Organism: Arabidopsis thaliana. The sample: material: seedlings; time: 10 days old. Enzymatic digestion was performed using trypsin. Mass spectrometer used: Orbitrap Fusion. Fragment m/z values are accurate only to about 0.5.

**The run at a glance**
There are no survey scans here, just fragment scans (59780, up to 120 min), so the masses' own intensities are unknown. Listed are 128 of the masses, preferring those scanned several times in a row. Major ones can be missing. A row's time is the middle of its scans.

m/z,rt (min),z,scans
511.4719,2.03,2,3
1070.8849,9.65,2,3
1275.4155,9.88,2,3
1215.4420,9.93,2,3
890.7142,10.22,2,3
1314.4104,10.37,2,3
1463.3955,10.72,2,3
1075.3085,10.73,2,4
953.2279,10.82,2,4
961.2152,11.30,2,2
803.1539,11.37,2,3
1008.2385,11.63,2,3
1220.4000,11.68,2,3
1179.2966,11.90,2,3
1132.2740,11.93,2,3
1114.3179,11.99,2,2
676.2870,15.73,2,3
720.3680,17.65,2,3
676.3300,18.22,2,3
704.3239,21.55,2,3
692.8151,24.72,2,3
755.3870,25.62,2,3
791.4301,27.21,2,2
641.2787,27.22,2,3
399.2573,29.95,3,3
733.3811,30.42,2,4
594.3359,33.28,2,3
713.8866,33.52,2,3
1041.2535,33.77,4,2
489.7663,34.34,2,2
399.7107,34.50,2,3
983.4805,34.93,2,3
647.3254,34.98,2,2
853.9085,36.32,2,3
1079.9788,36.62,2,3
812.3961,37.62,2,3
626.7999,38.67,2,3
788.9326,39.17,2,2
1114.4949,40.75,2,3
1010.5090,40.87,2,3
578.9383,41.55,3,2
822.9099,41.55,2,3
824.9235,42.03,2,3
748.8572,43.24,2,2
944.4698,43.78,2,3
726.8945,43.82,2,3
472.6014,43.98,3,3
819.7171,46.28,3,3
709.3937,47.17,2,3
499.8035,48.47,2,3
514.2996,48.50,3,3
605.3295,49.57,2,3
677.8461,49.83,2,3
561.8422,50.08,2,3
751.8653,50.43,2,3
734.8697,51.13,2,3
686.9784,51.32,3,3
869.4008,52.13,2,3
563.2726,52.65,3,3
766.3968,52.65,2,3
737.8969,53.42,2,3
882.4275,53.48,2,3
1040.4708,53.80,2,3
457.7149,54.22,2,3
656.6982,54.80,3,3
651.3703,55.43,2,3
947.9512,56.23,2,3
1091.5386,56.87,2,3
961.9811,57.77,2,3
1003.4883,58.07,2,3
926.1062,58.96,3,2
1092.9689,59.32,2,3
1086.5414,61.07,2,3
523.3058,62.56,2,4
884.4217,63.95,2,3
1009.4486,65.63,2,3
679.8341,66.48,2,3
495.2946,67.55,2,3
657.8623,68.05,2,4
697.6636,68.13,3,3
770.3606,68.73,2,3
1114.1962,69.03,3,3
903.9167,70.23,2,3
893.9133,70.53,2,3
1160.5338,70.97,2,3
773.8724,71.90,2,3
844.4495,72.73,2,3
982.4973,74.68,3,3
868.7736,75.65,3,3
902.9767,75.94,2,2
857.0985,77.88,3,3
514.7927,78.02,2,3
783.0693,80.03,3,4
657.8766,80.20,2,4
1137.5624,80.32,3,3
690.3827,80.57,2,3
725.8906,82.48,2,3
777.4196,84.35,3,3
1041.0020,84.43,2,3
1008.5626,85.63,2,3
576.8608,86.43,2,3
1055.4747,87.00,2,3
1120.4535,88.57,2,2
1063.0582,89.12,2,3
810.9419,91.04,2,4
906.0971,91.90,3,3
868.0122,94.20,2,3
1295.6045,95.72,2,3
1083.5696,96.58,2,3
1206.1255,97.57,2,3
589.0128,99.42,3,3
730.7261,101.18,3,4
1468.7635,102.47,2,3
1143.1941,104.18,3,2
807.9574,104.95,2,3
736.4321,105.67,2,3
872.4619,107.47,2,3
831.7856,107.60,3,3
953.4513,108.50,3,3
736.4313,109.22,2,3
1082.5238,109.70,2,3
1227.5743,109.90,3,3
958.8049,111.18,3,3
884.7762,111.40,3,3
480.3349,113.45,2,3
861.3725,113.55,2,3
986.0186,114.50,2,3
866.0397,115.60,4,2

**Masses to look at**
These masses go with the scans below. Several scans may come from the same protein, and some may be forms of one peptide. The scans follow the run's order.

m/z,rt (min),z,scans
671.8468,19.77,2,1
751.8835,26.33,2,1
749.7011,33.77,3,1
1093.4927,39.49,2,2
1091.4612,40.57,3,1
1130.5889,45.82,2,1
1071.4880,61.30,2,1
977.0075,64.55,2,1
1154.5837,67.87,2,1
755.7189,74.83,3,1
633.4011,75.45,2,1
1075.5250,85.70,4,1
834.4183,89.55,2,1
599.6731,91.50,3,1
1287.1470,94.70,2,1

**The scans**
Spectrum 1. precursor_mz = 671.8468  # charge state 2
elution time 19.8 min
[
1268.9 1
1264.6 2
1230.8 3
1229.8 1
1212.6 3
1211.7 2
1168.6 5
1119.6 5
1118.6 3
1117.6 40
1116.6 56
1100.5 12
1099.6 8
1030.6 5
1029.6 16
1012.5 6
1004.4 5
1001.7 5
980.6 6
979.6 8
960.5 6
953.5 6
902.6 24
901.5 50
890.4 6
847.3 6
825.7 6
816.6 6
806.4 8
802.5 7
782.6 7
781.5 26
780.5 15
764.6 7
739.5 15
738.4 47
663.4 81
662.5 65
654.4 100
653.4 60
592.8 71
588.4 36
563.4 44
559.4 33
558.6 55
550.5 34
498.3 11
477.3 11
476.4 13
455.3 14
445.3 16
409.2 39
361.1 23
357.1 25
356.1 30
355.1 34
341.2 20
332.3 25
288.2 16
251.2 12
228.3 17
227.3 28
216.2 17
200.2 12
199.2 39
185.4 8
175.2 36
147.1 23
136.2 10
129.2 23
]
Candidate: LLSQYSQNPHR, probability 99%
Source protein: AAA+ ATPase domain-containing protein (At4g02480, A0A178UYB6)
Peak assignments: {"136.2": "imm Y", "175.2": "y1", "199.2": "a2", "227.3": "b2", "409.2": "y3", "662.5": "p-H2O(2+)", "738.4": "y6", "739.5": "y6+i", "802.5": "b7-H2O", "901.5": "y7", "902.6": "y7+i", "1012.5": "y8-NH3", "1029.6": "y8", "1030.6": "y8+i", "1099.6": "y9-NH3", "1116.6": "y9", "1117.6": "y9+i", "1168.6": "b10", "1211.7": "y10-H2O", "1212.6": "y10-NH3"}

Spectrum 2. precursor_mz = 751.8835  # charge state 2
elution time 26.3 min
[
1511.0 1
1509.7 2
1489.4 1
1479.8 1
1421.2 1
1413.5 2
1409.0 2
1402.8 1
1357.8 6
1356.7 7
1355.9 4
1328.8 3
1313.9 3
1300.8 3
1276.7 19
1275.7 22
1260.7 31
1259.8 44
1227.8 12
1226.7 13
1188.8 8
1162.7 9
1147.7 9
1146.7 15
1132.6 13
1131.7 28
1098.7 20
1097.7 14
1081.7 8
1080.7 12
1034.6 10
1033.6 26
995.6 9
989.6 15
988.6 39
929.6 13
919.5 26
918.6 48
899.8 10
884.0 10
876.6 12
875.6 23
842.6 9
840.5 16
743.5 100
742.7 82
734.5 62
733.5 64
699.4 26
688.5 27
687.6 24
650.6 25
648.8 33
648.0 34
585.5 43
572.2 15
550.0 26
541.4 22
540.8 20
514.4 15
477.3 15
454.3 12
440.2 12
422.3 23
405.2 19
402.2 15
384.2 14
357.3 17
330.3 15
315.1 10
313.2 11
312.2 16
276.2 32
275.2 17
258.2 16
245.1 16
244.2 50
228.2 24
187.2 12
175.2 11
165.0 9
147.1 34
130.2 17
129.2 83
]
Candidate: VKELDPISSEEEK, probability 99%
Source protein: rRNA methyltransferase 1, mitochondrial (At2g19870, Q8W497)
Peak assignments: {"129.2": "y1-H2O", "147.1": "y1", "228.2": "b2", "258.2": "y2-H2O", "276.2": "y2", "357.3": "b3", "405.2": "y3", "550.0": "b10(2+)", "585.5": "b5", "742.7": "p-H2O(2+)", "918.6": "y8", "919.5": "y8+i", "1033.6": "y9", "1034.6": "y9+i", "1080.7": "b10-H2O", "1081.7": "b10-H2O+i", "1098.7": "b10", "1146.7": "y10", "1147.7": "y10+i", "1275.7": "y11", "1276.7": "y11+i", "1328.8": "a12", "1356.7": "b12", "1357.8": "b12+i"}

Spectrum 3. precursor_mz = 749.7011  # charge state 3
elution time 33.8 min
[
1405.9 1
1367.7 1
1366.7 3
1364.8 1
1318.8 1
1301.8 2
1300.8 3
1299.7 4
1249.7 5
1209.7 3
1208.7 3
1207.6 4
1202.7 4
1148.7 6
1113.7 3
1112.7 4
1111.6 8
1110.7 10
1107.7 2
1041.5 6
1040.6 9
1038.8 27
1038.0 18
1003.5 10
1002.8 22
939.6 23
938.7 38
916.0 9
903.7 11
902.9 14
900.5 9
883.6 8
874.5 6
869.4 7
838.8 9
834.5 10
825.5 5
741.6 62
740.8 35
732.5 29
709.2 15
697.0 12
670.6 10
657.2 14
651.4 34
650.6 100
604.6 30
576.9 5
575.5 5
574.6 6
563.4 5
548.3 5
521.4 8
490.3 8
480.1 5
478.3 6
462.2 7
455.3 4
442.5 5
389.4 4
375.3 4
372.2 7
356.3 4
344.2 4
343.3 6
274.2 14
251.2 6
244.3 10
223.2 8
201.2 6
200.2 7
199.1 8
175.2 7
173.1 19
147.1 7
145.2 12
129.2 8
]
Candidate: TAAQAENRPTPPLYSC(+57.02)TDVR, probability 99%
Source protein: AAA+ ATPase domain-containing protein (At4g02480, A0A178UYB6)
Peak assignments: {"145.2": "a2", "173.1": "b2", "175.2": "y1", "244.3": "b3", "274.2": "y2", "389.4": "y3", "490.3": "y4", "604.6": "y10(2+)", "650.6": "y5", "651.4": "y5+i", "825.5": "b8-NH3", "838.8": "y14(2+)", "900.5": "y7", "902.9": "y15(2+)", "938.7": "y16(2+)", "1002.8": "y17(2+)", "1038.0": "y18(2+)", "1040.6": "b10", "1041.5": "b10+i", "1110.7": "y9", "1111.6": "y9+i", "1207.6": "y10", "1208.7": "y10+i", "1405.9": "y12"}

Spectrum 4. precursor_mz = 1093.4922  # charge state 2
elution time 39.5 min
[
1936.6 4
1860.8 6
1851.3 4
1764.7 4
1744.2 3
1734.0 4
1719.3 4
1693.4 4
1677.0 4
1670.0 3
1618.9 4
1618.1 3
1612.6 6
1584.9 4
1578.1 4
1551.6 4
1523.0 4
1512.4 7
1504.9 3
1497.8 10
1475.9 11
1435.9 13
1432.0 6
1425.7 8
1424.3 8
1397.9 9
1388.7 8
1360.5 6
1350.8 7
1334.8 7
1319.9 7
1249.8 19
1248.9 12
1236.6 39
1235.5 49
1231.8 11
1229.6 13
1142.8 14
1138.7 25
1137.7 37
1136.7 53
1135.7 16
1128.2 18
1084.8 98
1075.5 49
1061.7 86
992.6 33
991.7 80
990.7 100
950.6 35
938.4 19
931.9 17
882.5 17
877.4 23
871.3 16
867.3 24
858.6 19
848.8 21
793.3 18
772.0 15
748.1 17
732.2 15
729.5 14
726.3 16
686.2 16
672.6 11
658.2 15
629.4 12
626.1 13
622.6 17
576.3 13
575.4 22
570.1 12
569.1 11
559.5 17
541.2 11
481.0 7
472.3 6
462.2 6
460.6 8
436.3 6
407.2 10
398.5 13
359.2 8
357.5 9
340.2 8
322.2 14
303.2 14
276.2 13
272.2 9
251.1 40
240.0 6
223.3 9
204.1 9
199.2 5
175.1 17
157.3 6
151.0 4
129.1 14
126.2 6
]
Candidate: HLANGEESDNEIDC(+57.02)VSIAGR, probability 99%
Source protein: Lysine--tRNA ligase, chloroplastic/mitochondrial (OVA5, Q9LJE2)
Peak assignments: {"157.3": "y1-H2O", "175.1": "y1", "223.3": "a2", "251.1": "b2", "303.2": "y3", "322.2": "b3", "436.3": "b4", "877.4": "y8", "990.7": "y9", "991.7": "y9+i", "1084.8": "p-H2O(2+)", "1435.9": "y13", "1584.9": "b14"}

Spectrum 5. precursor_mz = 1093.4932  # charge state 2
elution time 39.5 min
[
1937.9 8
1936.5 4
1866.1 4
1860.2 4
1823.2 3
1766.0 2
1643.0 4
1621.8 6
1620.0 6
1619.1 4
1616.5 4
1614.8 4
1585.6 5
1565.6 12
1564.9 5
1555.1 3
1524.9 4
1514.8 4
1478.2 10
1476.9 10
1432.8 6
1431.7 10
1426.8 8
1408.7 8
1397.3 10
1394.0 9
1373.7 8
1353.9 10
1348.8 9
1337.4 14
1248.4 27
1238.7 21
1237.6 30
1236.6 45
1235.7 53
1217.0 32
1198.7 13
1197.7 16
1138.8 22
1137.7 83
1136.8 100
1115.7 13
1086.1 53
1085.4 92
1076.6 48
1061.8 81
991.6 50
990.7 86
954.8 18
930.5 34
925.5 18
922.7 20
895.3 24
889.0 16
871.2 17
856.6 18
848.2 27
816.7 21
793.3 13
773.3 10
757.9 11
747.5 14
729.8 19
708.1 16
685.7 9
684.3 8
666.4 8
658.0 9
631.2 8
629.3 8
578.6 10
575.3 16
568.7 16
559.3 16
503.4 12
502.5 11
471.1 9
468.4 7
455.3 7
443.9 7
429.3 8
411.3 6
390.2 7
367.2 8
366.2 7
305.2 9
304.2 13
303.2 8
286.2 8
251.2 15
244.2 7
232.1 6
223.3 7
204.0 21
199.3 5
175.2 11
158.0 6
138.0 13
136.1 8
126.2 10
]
Same precursor as scan 4 and at about the same time. Recurring here: scan 4's b2, y1, y3 and y9.
Candidate: HLANGEESDNEIDC(+57.02)VSIAGR, probability 90%
Source protein: Lysine--tRNA ligase, chloroplastic/mitochondrial (OVA5, Q9LJE2)
Peak assignments: {"158.0": "y1-NH3", "175.2": "y1", "223.3": "a2", "232.1": "y2", "251.2": "b2", "286.2": "y3-NH3", "303.2": "y3", "304.2": "b3-H2O", "503.4": "y5", "925.5": "a9", "990.7": "y9", "991.6": "y9+i", "1085.4": "p-NH3(2+)", "1348.8": "y12", "1564.9": "y14", "1937.9": "b18-NH3"}

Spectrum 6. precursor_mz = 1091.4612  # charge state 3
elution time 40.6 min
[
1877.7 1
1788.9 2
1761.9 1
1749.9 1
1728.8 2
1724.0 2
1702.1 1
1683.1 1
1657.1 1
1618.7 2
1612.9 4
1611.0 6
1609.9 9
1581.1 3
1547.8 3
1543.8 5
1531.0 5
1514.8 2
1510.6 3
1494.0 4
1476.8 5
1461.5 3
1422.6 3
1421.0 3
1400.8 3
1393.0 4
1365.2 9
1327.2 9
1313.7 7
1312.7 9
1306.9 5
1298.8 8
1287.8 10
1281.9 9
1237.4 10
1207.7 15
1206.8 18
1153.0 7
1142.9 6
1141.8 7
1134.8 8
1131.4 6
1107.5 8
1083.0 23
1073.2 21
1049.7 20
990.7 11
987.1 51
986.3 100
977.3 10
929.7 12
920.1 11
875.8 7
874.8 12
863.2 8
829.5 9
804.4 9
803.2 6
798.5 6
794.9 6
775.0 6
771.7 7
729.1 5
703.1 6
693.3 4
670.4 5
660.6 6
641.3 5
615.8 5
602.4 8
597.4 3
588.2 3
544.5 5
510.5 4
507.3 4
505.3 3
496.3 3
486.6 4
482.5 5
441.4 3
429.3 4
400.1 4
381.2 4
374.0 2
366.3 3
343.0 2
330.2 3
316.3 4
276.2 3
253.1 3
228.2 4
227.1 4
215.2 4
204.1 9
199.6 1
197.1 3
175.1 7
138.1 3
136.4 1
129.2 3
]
Candidate: not identified

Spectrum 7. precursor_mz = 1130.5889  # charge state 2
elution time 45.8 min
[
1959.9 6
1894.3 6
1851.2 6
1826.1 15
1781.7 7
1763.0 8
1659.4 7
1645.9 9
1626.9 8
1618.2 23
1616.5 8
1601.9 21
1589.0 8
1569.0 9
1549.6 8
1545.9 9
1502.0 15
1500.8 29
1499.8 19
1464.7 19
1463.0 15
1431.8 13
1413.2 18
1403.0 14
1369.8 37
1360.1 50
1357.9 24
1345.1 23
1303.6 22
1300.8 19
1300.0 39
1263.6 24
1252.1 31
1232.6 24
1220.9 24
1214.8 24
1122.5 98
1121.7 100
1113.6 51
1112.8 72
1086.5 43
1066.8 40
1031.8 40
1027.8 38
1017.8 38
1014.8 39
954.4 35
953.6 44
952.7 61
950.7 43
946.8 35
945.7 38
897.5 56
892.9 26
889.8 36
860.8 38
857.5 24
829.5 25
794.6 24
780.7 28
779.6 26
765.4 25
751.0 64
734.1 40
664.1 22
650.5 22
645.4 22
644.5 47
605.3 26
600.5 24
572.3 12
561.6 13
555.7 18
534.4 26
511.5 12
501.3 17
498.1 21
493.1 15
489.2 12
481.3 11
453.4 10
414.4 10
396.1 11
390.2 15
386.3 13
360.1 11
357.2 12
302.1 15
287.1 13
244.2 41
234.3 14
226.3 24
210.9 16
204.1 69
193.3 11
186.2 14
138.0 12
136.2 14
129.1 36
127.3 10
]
Candidate: KPTSSVDADITGGSTLSSQALPK, probability 98%
Source protein: AAA+ ATPase domain-containing protein (At4g02480, A0A178UYB6)
Peak assignments: {"226.3": "b2", "244.2": "y2", "357.2": "y3", "414.4": "b4", "501.3": "b5", "600.5": "b6", "952.7": "b20(2+)", "1014.8": "b10", "1031.8": "y10", "1066.8": "y22(2+)", "1121.7": "p-H2O(2+)", "1360.1": "y14", "1545.9": "y16", "1618.2": "b17"}

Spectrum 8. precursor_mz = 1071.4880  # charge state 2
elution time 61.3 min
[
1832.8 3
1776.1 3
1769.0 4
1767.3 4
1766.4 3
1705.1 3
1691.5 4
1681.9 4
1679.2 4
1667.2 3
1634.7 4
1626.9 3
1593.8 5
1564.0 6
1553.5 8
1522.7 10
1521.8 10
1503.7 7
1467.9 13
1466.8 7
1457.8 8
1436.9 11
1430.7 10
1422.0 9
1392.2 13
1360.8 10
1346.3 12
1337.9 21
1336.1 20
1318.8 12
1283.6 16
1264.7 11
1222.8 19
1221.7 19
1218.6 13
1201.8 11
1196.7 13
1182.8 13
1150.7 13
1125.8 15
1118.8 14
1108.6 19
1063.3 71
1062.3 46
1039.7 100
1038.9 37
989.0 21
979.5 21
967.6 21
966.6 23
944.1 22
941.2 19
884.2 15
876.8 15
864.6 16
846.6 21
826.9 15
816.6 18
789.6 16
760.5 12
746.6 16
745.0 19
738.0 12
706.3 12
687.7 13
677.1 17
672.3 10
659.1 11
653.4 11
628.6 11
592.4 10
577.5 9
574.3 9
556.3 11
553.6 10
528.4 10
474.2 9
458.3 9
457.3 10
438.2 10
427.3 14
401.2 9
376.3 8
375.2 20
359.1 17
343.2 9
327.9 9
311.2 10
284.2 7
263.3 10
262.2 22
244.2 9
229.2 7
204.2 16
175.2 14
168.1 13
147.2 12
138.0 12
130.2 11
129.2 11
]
Candidate: M(+15.99)NLSDEVDLEDYVSRPDK via the M+1 peak, probability 98%
Source protein: 26S proteasome regulatory subunit 6B homolog (RPT3, Q9SEI4)
Peak assignments: {"129.2": "y1-H2O", "147.2": "y1", "244.2": "b2-H2O or y2-H2O", "262.2": "y2 or b2", "359.1": "y3", "375.2": "b3", "706.3": "b6", "864.6": "y7", "884.2": "y15(2+)", "979.5": "y8", "1062.3": "p-H2O(2+)", "1108.6": "y9", "1221.7": "y10", "1626.9": "b14"}

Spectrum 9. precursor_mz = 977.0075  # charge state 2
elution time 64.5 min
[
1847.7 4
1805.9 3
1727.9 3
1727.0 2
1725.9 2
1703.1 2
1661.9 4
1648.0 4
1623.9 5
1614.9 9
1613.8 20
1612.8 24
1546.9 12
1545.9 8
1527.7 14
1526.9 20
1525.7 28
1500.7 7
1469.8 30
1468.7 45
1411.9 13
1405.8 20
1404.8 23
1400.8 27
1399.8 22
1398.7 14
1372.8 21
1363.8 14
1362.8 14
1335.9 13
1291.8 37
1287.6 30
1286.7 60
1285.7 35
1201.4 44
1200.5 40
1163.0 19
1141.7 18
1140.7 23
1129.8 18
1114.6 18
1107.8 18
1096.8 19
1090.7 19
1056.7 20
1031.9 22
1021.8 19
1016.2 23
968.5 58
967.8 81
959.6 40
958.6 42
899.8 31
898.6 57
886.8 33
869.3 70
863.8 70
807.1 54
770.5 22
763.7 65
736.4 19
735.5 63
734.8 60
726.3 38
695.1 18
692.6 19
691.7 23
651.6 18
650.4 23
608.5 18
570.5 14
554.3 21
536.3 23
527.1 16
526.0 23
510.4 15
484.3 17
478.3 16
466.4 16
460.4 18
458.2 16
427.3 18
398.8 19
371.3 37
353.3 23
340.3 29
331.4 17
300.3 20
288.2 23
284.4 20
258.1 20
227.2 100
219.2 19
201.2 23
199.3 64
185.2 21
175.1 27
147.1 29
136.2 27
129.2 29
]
Candidate: ILLSGPSGSEIYQEM(+15.99)LAK via the M+1 peak, probability 99%
Source protein: AAA+ ATPase domain-containing protein (At4g02480, A0A178UYB6)
Peak assignments: {"129.2": "y1-H2O", "136.2": "imm Y", "147.1": "y1", "199.3": "a2", "201.2": "y2-NH3", "227.2": "b2", "331.4": "y3", "340.3": "b3", "427.3": "b4", "460.4": "y4-H2O", "466.4": "b5-H2O", "478.3": "y4", "484.3": "b5", "650.4": "b7-H2O", "734.8": "y13(2+)", "735.5": "y6", "736.4": "y6+i", "763.7": "y14(2+)", "807.1": "y15(2+)", "863.8": "y16(2+)", "898.6": "y7", "899.8": "y7+i", "967.8": "p-H2O(2+)", "1140.7": "y9", "1141.7": "y9+i", "1468.7": "y13", "1469.8": "y13+i", "1525.7": "y14", "1526.9": "y14+i", "1612.8": "y15", "1613.8": "y15+i", "1725.9": "y16", "1727.0": "y16+i", "1805.9": "b17"}

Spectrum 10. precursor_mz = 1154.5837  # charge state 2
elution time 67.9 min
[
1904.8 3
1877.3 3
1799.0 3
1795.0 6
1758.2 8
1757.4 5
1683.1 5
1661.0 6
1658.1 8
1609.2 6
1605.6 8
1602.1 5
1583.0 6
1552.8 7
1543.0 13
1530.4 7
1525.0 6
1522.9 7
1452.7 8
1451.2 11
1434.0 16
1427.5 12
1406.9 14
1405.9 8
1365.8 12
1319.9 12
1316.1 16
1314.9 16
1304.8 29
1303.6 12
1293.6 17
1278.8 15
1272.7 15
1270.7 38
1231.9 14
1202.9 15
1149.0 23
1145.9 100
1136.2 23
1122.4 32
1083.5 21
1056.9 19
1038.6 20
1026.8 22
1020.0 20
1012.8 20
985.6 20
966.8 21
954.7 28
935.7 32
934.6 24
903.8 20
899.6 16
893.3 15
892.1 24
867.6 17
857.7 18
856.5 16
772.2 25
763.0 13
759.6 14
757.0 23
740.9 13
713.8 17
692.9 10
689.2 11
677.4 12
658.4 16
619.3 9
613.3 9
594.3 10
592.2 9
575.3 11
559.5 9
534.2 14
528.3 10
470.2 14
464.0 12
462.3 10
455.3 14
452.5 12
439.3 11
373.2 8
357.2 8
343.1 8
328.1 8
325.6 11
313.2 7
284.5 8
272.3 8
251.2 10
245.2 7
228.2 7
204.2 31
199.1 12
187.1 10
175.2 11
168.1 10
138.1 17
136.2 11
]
Candidate: SSYTIVDHTYDAVVVGAGGAGLR, probability 99%
Source protein: Succinate dehydrogenase [ubiquinone] flavoprotein subunit 1, mitochondrial (SDH1-1, O82663) (or a close relative)
Peak assignments: {"136.2": "imm Y", "175.2": "b2 or y1", "439.3": "b4", "455.3": "y5-H2O", "658.4": "y8", "772.2": "y16(2+)", "856.5": "y10", "903.8": "b8", "935.7": "y19(2+)", "1026.8": "y12", "1145.9": "p-H2O(2+)", "1304.8": "y14", "1405.9": "y15", "1452.7": "b13", "1525.0": "y16-H2O", "1543.0": "y16", "1658.1": "y17"}

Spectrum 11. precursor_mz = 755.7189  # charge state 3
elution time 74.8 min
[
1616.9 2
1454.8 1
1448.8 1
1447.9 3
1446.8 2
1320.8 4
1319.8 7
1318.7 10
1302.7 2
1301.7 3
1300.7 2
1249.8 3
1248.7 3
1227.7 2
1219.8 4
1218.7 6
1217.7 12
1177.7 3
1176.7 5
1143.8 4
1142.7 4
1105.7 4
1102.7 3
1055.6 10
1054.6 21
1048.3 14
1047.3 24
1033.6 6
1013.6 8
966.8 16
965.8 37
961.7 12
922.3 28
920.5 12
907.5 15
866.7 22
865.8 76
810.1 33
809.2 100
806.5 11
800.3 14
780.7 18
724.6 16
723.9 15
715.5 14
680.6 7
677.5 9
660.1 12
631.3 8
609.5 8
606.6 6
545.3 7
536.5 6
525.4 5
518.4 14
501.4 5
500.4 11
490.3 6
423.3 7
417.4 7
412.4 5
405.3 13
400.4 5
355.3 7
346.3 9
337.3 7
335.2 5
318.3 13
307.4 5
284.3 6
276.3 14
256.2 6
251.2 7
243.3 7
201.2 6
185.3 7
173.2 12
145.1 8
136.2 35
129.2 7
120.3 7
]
Candidate: ATYSLLGLQTYFTSGEKETR, probability 99%
Source protein: Obg-like ATPase 1 (ENGD-2, F4I3J0)
Peak assignments: {"120.3": "imm F", "136.2": "imm Y", "145.1": "a2", "173.2": "b2", "276.3": "y2", "318.3": "b3-H2O", "405.3": "y3", "423.3": "b4", "518.4": "b5-H2O", "606.6": "b11(2+)", "609.5": "y10(2+)", "660.1": "y11(2+)", "723.9": "y12(2+)", "780.7": "y13(2+)", "806.5": "y7", "809.2": "y14(2+)", "865.8": "y15(2+)", "907.5": "y8", "922.3": "y16(2+) or b17-H2O(2+)", "965.8": "y17(2+)", "1047.3": "y18(2+)", "1054.6": "y9", "1055.6": "y9+i", "1217.7": "y10", "1218.7": "y10+i", "1300.7": "y11-H2O", "1301.7": "y11-NH3", "1302.7": "y11-NH3+i", "1318.7": "y11", "1319.8": "y11+i", "1446.8": "y12", "1616.9": "y14"}

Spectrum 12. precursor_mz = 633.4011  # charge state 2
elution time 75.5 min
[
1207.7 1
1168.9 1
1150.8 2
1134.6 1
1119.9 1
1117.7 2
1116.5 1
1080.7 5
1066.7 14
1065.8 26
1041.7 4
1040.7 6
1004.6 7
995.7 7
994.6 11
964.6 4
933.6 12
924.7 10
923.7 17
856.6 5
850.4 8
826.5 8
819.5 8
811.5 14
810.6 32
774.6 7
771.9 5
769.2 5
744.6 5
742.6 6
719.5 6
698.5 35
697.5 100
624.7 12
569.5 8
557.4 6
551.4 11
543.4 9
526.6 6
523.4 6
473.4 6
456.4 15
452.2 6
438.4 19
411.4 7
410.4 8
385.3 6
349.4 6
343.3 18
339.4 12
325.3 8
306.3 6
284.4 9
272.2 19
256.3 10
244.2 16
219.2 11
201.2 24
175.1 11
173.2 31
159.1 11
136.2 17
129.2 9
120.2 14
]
Candidate: TVAALLPIAQIR, probability 99%
Source protein: Protein GFS12 (GFS12, F4JY12)
Peak assignments: {"173.2": "a2", "175.1": "y1", "201.2": "b2", "244.2": "a3", "272.2": "b3", "325.3": "b4-H2O", "343.3": "b4", "349.4": "y6(2+)", "438.4": "b5-H2O", "456.4": "b5", "551.4": "b6-H2O", "569.5": "b6", "624.7": "p-H2O(2+)", "697.5": "y6", "698.5": "y6+i", "810.6": "y7", "811.5": "y7+i", "923.7": "y8", "924.7": "y8+i", "994.6": "y9", "995.7": "y9+i", "1065.8": "y10", "1066.7": "y10+i"}

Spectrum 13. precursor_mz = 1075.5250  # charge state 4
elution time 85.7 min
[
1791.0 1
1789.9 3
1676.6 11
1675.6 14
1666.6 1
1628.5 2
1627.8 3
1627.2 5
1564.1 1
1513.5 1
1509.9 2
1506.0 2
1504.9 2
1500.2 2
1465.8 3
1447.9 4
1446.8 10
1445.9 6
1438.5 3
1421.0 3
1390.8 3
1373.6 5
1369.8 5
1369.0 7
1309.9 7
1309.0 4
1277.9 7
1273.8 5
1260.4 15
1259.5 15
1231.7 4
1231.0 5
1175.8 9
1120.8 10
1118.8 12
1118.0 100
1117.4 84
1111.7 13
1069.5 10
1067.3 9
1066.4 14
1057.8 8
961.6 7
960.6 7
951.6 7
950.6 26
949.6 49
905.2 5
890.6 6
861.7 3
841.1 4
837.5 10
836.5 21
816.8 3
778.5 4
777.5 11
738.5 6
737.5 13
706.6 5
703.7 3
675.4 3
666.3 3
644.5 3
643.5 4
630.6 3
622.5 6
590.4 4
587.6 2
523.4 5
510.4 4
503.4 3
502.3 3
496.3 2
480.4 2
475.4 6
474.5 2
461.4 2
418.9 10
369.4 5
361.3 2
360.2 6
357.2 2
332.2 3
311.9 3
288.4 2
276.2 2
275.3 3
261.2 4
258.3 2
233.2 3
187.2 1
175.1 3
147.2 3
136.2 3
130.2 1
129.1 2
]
Candidate: HSNALVDVLPPEADSSISLLSQSEKPDVSYNDIGGC(+57.02)DIQK via the M+1 peak, probability 65%; else HSNALVDVLPPEADSSISLLSQ(+0.98)SEKPDVSYNDIGGC(+57.02)DIQK, probability 10%; else HSNALVDVLPPEADSSISLLSQSEKPDVSYN(+0.98)DIGGC(+57.02)DIQK, probability 5%
Source protein: 26S proteasome regulatory subunit 6B homolog (RPT3, Q9SEI4)
Peak assignments (best match): {"136.2": "imm Y", "147.2": "y1", "258.3": "y2-NH3", "275.3": "y2", "311.9": "b6(2+)", "332.2": "y5(2+)", "369.4": "b7(2+)", "418.9": "b8(2+)", "475.4": "b9(2+)", "523.4": "b5", "622.5": "b6", "737.5": "b7", "738.5": "b7+i", "777.5": "y7", "778.5": "y7+i", "836.5": "b8", "837.5": "b8+i", "841.1": "y15(2+)", "890.6": "y8", "905.2": "y16(2+)", "949.6": "b9", "950.6": "b9+i", "1117.4": "y31(3+)", "1120.8": "y20(2+)", "1259.5": "y35(3+)", "1260.4": "b36-H2O(3+) or b36-NH3(3+)", "1309.9": "b25(2+)", "1421.0": "y26(2+)", "1627.2": "y30(2+)", "1675.6": "y31(2+)", "1789.9": "b34(2+)"}

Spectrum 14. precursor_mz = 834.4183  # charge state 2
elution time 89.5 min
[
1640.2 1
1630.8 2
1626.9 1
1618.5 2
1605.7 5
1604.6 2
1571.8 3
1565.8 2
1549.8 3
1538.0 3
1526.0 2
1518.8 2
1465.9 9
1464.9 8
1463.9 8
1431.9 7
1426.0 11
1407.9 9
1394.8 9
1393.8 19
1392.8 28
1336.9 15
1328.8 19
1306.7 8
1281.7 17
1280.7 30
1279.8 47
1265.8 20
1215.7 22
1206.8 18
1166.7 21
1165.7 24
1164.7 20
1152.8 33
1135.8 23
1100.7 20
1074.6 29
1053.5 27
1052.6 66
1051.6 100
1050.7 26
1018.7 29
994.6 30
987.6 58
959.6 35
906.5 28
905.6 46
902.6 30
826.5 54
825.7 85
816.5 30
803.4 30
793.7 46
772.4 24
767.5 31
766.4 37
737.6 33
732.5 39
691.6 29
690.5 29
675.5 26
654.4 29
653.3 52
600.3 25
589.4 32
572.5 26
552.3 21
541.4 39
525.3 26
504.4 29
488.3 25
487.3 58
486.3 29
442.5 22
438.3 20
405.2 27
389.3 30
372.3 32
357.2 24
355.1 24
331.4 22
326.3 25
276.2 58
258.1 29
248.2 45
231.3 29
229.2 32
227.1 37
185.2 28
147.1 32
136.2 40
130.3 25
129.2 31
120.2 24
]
Candidate: QFIDIGDILGASGSM(+15.99)K, probability 99%
Source protein: Lysine--tRNA ligase, chloroplastic/mitochondrial (OVA5, Q9LJE2)
Peak assignments: {"120.2": "imm F", "129.2": "y1-H2O", "147.1": "y1", "248.2": "a2", "258.1": "b2-H2O", "276.2": "b2", "372.3": "b3-NH3", "389.3": "b3", "438.3": "y4", "486.3": "b4-H2O", "487.3": "b4-NH3", "488.3": "b4-NH3+i", "504.4": "b4", "525.3": "y5", "589.4": "a5", "600.3": "b5-NH3", "653.3": "y7", "654.4": "y7+i", "766.4": "y8", "772.4": "b7-NH3", "825.7": "p-H2O(2+)", "902.6": "b8", "994.6": "y10", "1051.6": "y11", "1052.6": "y11+i", "1164.7": "y12", "1279.8": "y13", "1280.7": "y13+i", "1392.8": "y14", "1393.8": "y14+i"}

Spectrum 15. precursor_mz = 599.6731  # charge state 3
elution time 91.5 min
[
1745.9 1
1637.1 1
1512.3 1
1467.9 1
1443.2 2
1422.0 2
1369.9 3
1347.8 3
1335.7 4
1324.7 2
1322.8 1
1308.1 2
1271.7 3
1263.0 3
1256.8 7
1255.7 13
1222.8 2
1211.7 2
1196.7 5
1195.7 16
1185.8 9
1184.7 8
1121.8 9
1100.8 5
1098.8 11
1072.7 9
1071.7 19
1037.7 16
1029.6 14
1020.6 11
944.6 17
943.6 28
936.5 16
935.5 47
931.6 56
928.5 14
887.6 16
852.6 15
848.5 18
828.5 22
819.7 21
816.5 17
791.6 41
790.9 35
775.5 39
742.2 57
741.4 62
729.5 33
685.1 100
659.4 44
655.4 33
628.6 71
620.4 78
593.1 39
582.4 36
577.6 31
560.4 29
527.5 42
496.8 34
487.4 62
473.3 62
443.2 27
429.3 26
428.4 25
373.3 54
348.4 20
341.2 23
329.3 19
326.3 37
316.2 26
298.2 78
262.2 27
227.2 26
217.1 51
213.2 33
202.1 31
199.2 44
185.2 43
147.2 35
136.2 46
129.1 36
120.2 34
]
Candidate: DTVLLALQDVLEPKDK, probability 99%
Source protein: Lysine--tRNA ligase, chloroplastic/mitochondrial (OVA5, Q9LJE2)
Peak assignments: {"129.1": "y1-H2O", "147.2": "y1", "217.1": "b2", "262.2": "y2", "298.2": "b3-H2O", "316.2": "b3", "429.3": "b4", "487.4": "y4", "582.4": "b11-H2O(2+)", "593.1": "y10(2+)", "628.6": "y11(2+)", "685.1": "y12(2+)", "729.5": "y6", "741.4": "y13(2+)", "790.9": "y14(2+)", "828.5": "y7", "943.6": "y8", "944.6": "y8+i", "1071.7": "y9", "1072.7": "y9+i", "1184.7": "y10", "1255.7": "y11", "1256.8": "y11+i"}

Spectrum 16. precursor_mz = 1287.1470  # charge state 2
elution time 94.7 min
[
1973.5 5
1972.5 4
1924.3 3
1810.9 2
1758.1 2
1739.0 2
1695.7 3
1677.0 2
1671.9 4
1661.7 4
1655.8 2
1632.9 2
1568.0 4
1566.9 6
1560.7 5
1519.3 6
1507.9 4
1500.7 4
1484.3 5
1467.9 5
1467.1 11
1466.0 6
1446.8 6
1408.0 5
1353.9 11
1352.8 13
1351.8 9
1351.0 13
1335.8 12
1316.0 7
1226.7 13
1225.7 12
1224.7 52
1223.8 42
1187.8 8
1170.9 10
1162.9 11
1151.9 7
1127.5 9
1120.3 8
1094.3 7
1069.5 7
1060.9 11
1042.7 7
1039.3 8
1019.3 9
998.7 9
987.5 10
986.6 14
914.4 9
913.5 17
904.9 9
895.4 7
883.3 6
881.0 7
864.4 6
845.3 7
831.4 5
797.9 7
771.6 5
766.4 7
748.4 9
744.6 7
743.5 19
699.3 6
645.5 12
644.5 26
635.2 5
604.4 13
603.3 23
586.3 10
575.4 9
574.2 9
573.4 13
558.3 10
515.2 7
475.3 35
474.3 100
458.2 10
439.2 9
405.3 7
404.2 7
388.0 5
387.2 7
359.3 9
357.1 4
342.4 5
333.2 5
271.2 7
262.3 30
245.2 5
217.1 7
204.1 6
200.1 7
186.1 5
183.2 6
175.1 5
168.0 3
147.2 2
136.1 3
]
Candidate: AQAANFPFC(+57.02)TIEPNVGIVAVPDSR, probability 99%
Source protein: Obg-like ATPase 1 (ENGD-2, F4I3J0)
Peak assignments: {"175.1": "y1", "183.2": "b2-NH3", "200.1": "b2", "245.2": "y2-NH3", "262.3": "y2", "271.2": "b3", "342.4": "b4", "359.3": "y3-H2O", "439.2": "b5-NH3", "474.3": "y4", "475.3": "y4+i", "573.4": "y5", "586.3": "b6-NH3", "603.3": "b6", "644.5": "y6", "645.5": "y6+i", "743.5": "y7", "744.6": "y7+i", "913.5": "y9", "914.4": "y9+i", "1187.8": "y22(2+)", "1223.8": "y12", "1335.8": "y13-NH3", "1352.8": "y13", "1353.9": "y13+i", "1466.0": "y14", "1566.9": "y15", "1568.0": "y15+i", "1632.9": "a15"}

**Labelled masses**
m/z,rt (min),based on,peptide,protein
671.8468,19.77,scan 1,LLSQYSQNPHR,AAA+ ATPase domain-containing protein (A0A178UYB6)
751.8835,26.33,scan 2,VKELDPISSEEEK,"rRNA methyltransferase 1, mitochondrial (Q8W497)"
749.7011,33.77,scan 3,TAAQAENRPTPPLYSC(+57.02)TDVR,AAA+ ATPase domain-containing protein (A0A178UYB6)
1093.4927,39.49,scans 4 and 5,HLANGEESDNEIDC(+57.02)VSIAGR,OVA5
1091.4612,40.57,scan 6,unknown,-
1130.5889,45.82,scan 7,KPTSSVDADITGGSTLSSQALPK,AAA+ ATPase domain-containing protein (A0A178UYB6)
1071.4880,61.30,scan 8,M(+15.99)NLSDEVDLEDYVSRPDK via the M+1 peak,RPT3
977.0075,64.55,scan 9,ILLSGPSGSEIYQEM(+15.99)LAK via the M+1 peak,AAA+ ATPase domain-containing protein (A0A178UYB6)
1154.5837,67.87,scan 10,SSYTIVDHTYDAVVVGAGGAGLR,SDH1-1 (or a close relative)
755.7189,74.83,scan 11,ATYSLLGLQTYFTSGEKETR,ENGD-2
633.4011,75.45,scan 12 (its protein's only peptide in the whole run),TVAALLPIAQIR,GFS12 (rests on one peptide)
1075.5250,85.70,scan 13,HSNALVDVLPPEADSSISLLSQSEKPDVSYNDIGGC(+57.02)DIQK via the M+1 peak (modification uncertain),RPT3
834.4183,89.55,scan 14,QFIDIGDILGASGSM(+15.99)K,OVA5
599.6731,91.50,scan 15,DTVLLALQDVLEPKDK,OVA5
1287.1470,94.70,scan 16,AQAANFPFC(+57.02)TIEPNVGIVAVPDSR,ENGD-2

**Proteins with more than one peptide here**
- Scans 1, 3, 7 and 9: 4 peptides of AAA+ ATPase domain-containing protein (At4g02480, A0A178UYB6). These scans cover residues 148-158, 503-520, 577-599 and 1196-1215 of its 1265 residues.
- Scans 4, 5, 14 and 15: 3 peptides of Lysine--tRNA ligase, chloroplastic/mitochondrial (OVA5, Q9LJE2). These scans cover residues 122-141, 182-197 and 421-436 of its 602 residues.
- Scans 8 and 13: 2 peptides of 26S proteasome regulatory subunit 6B homolog (RPT3, Q9SEI4). These scans cover residues 125-164 and 342-359 of its 408 residues.
- Scans 11 and 16: 2 peptides of Obg-like ATPase 1 (ENGD-2, F4I3J0). These scans cover residues 79-102 and 330-349 of its 421 residues.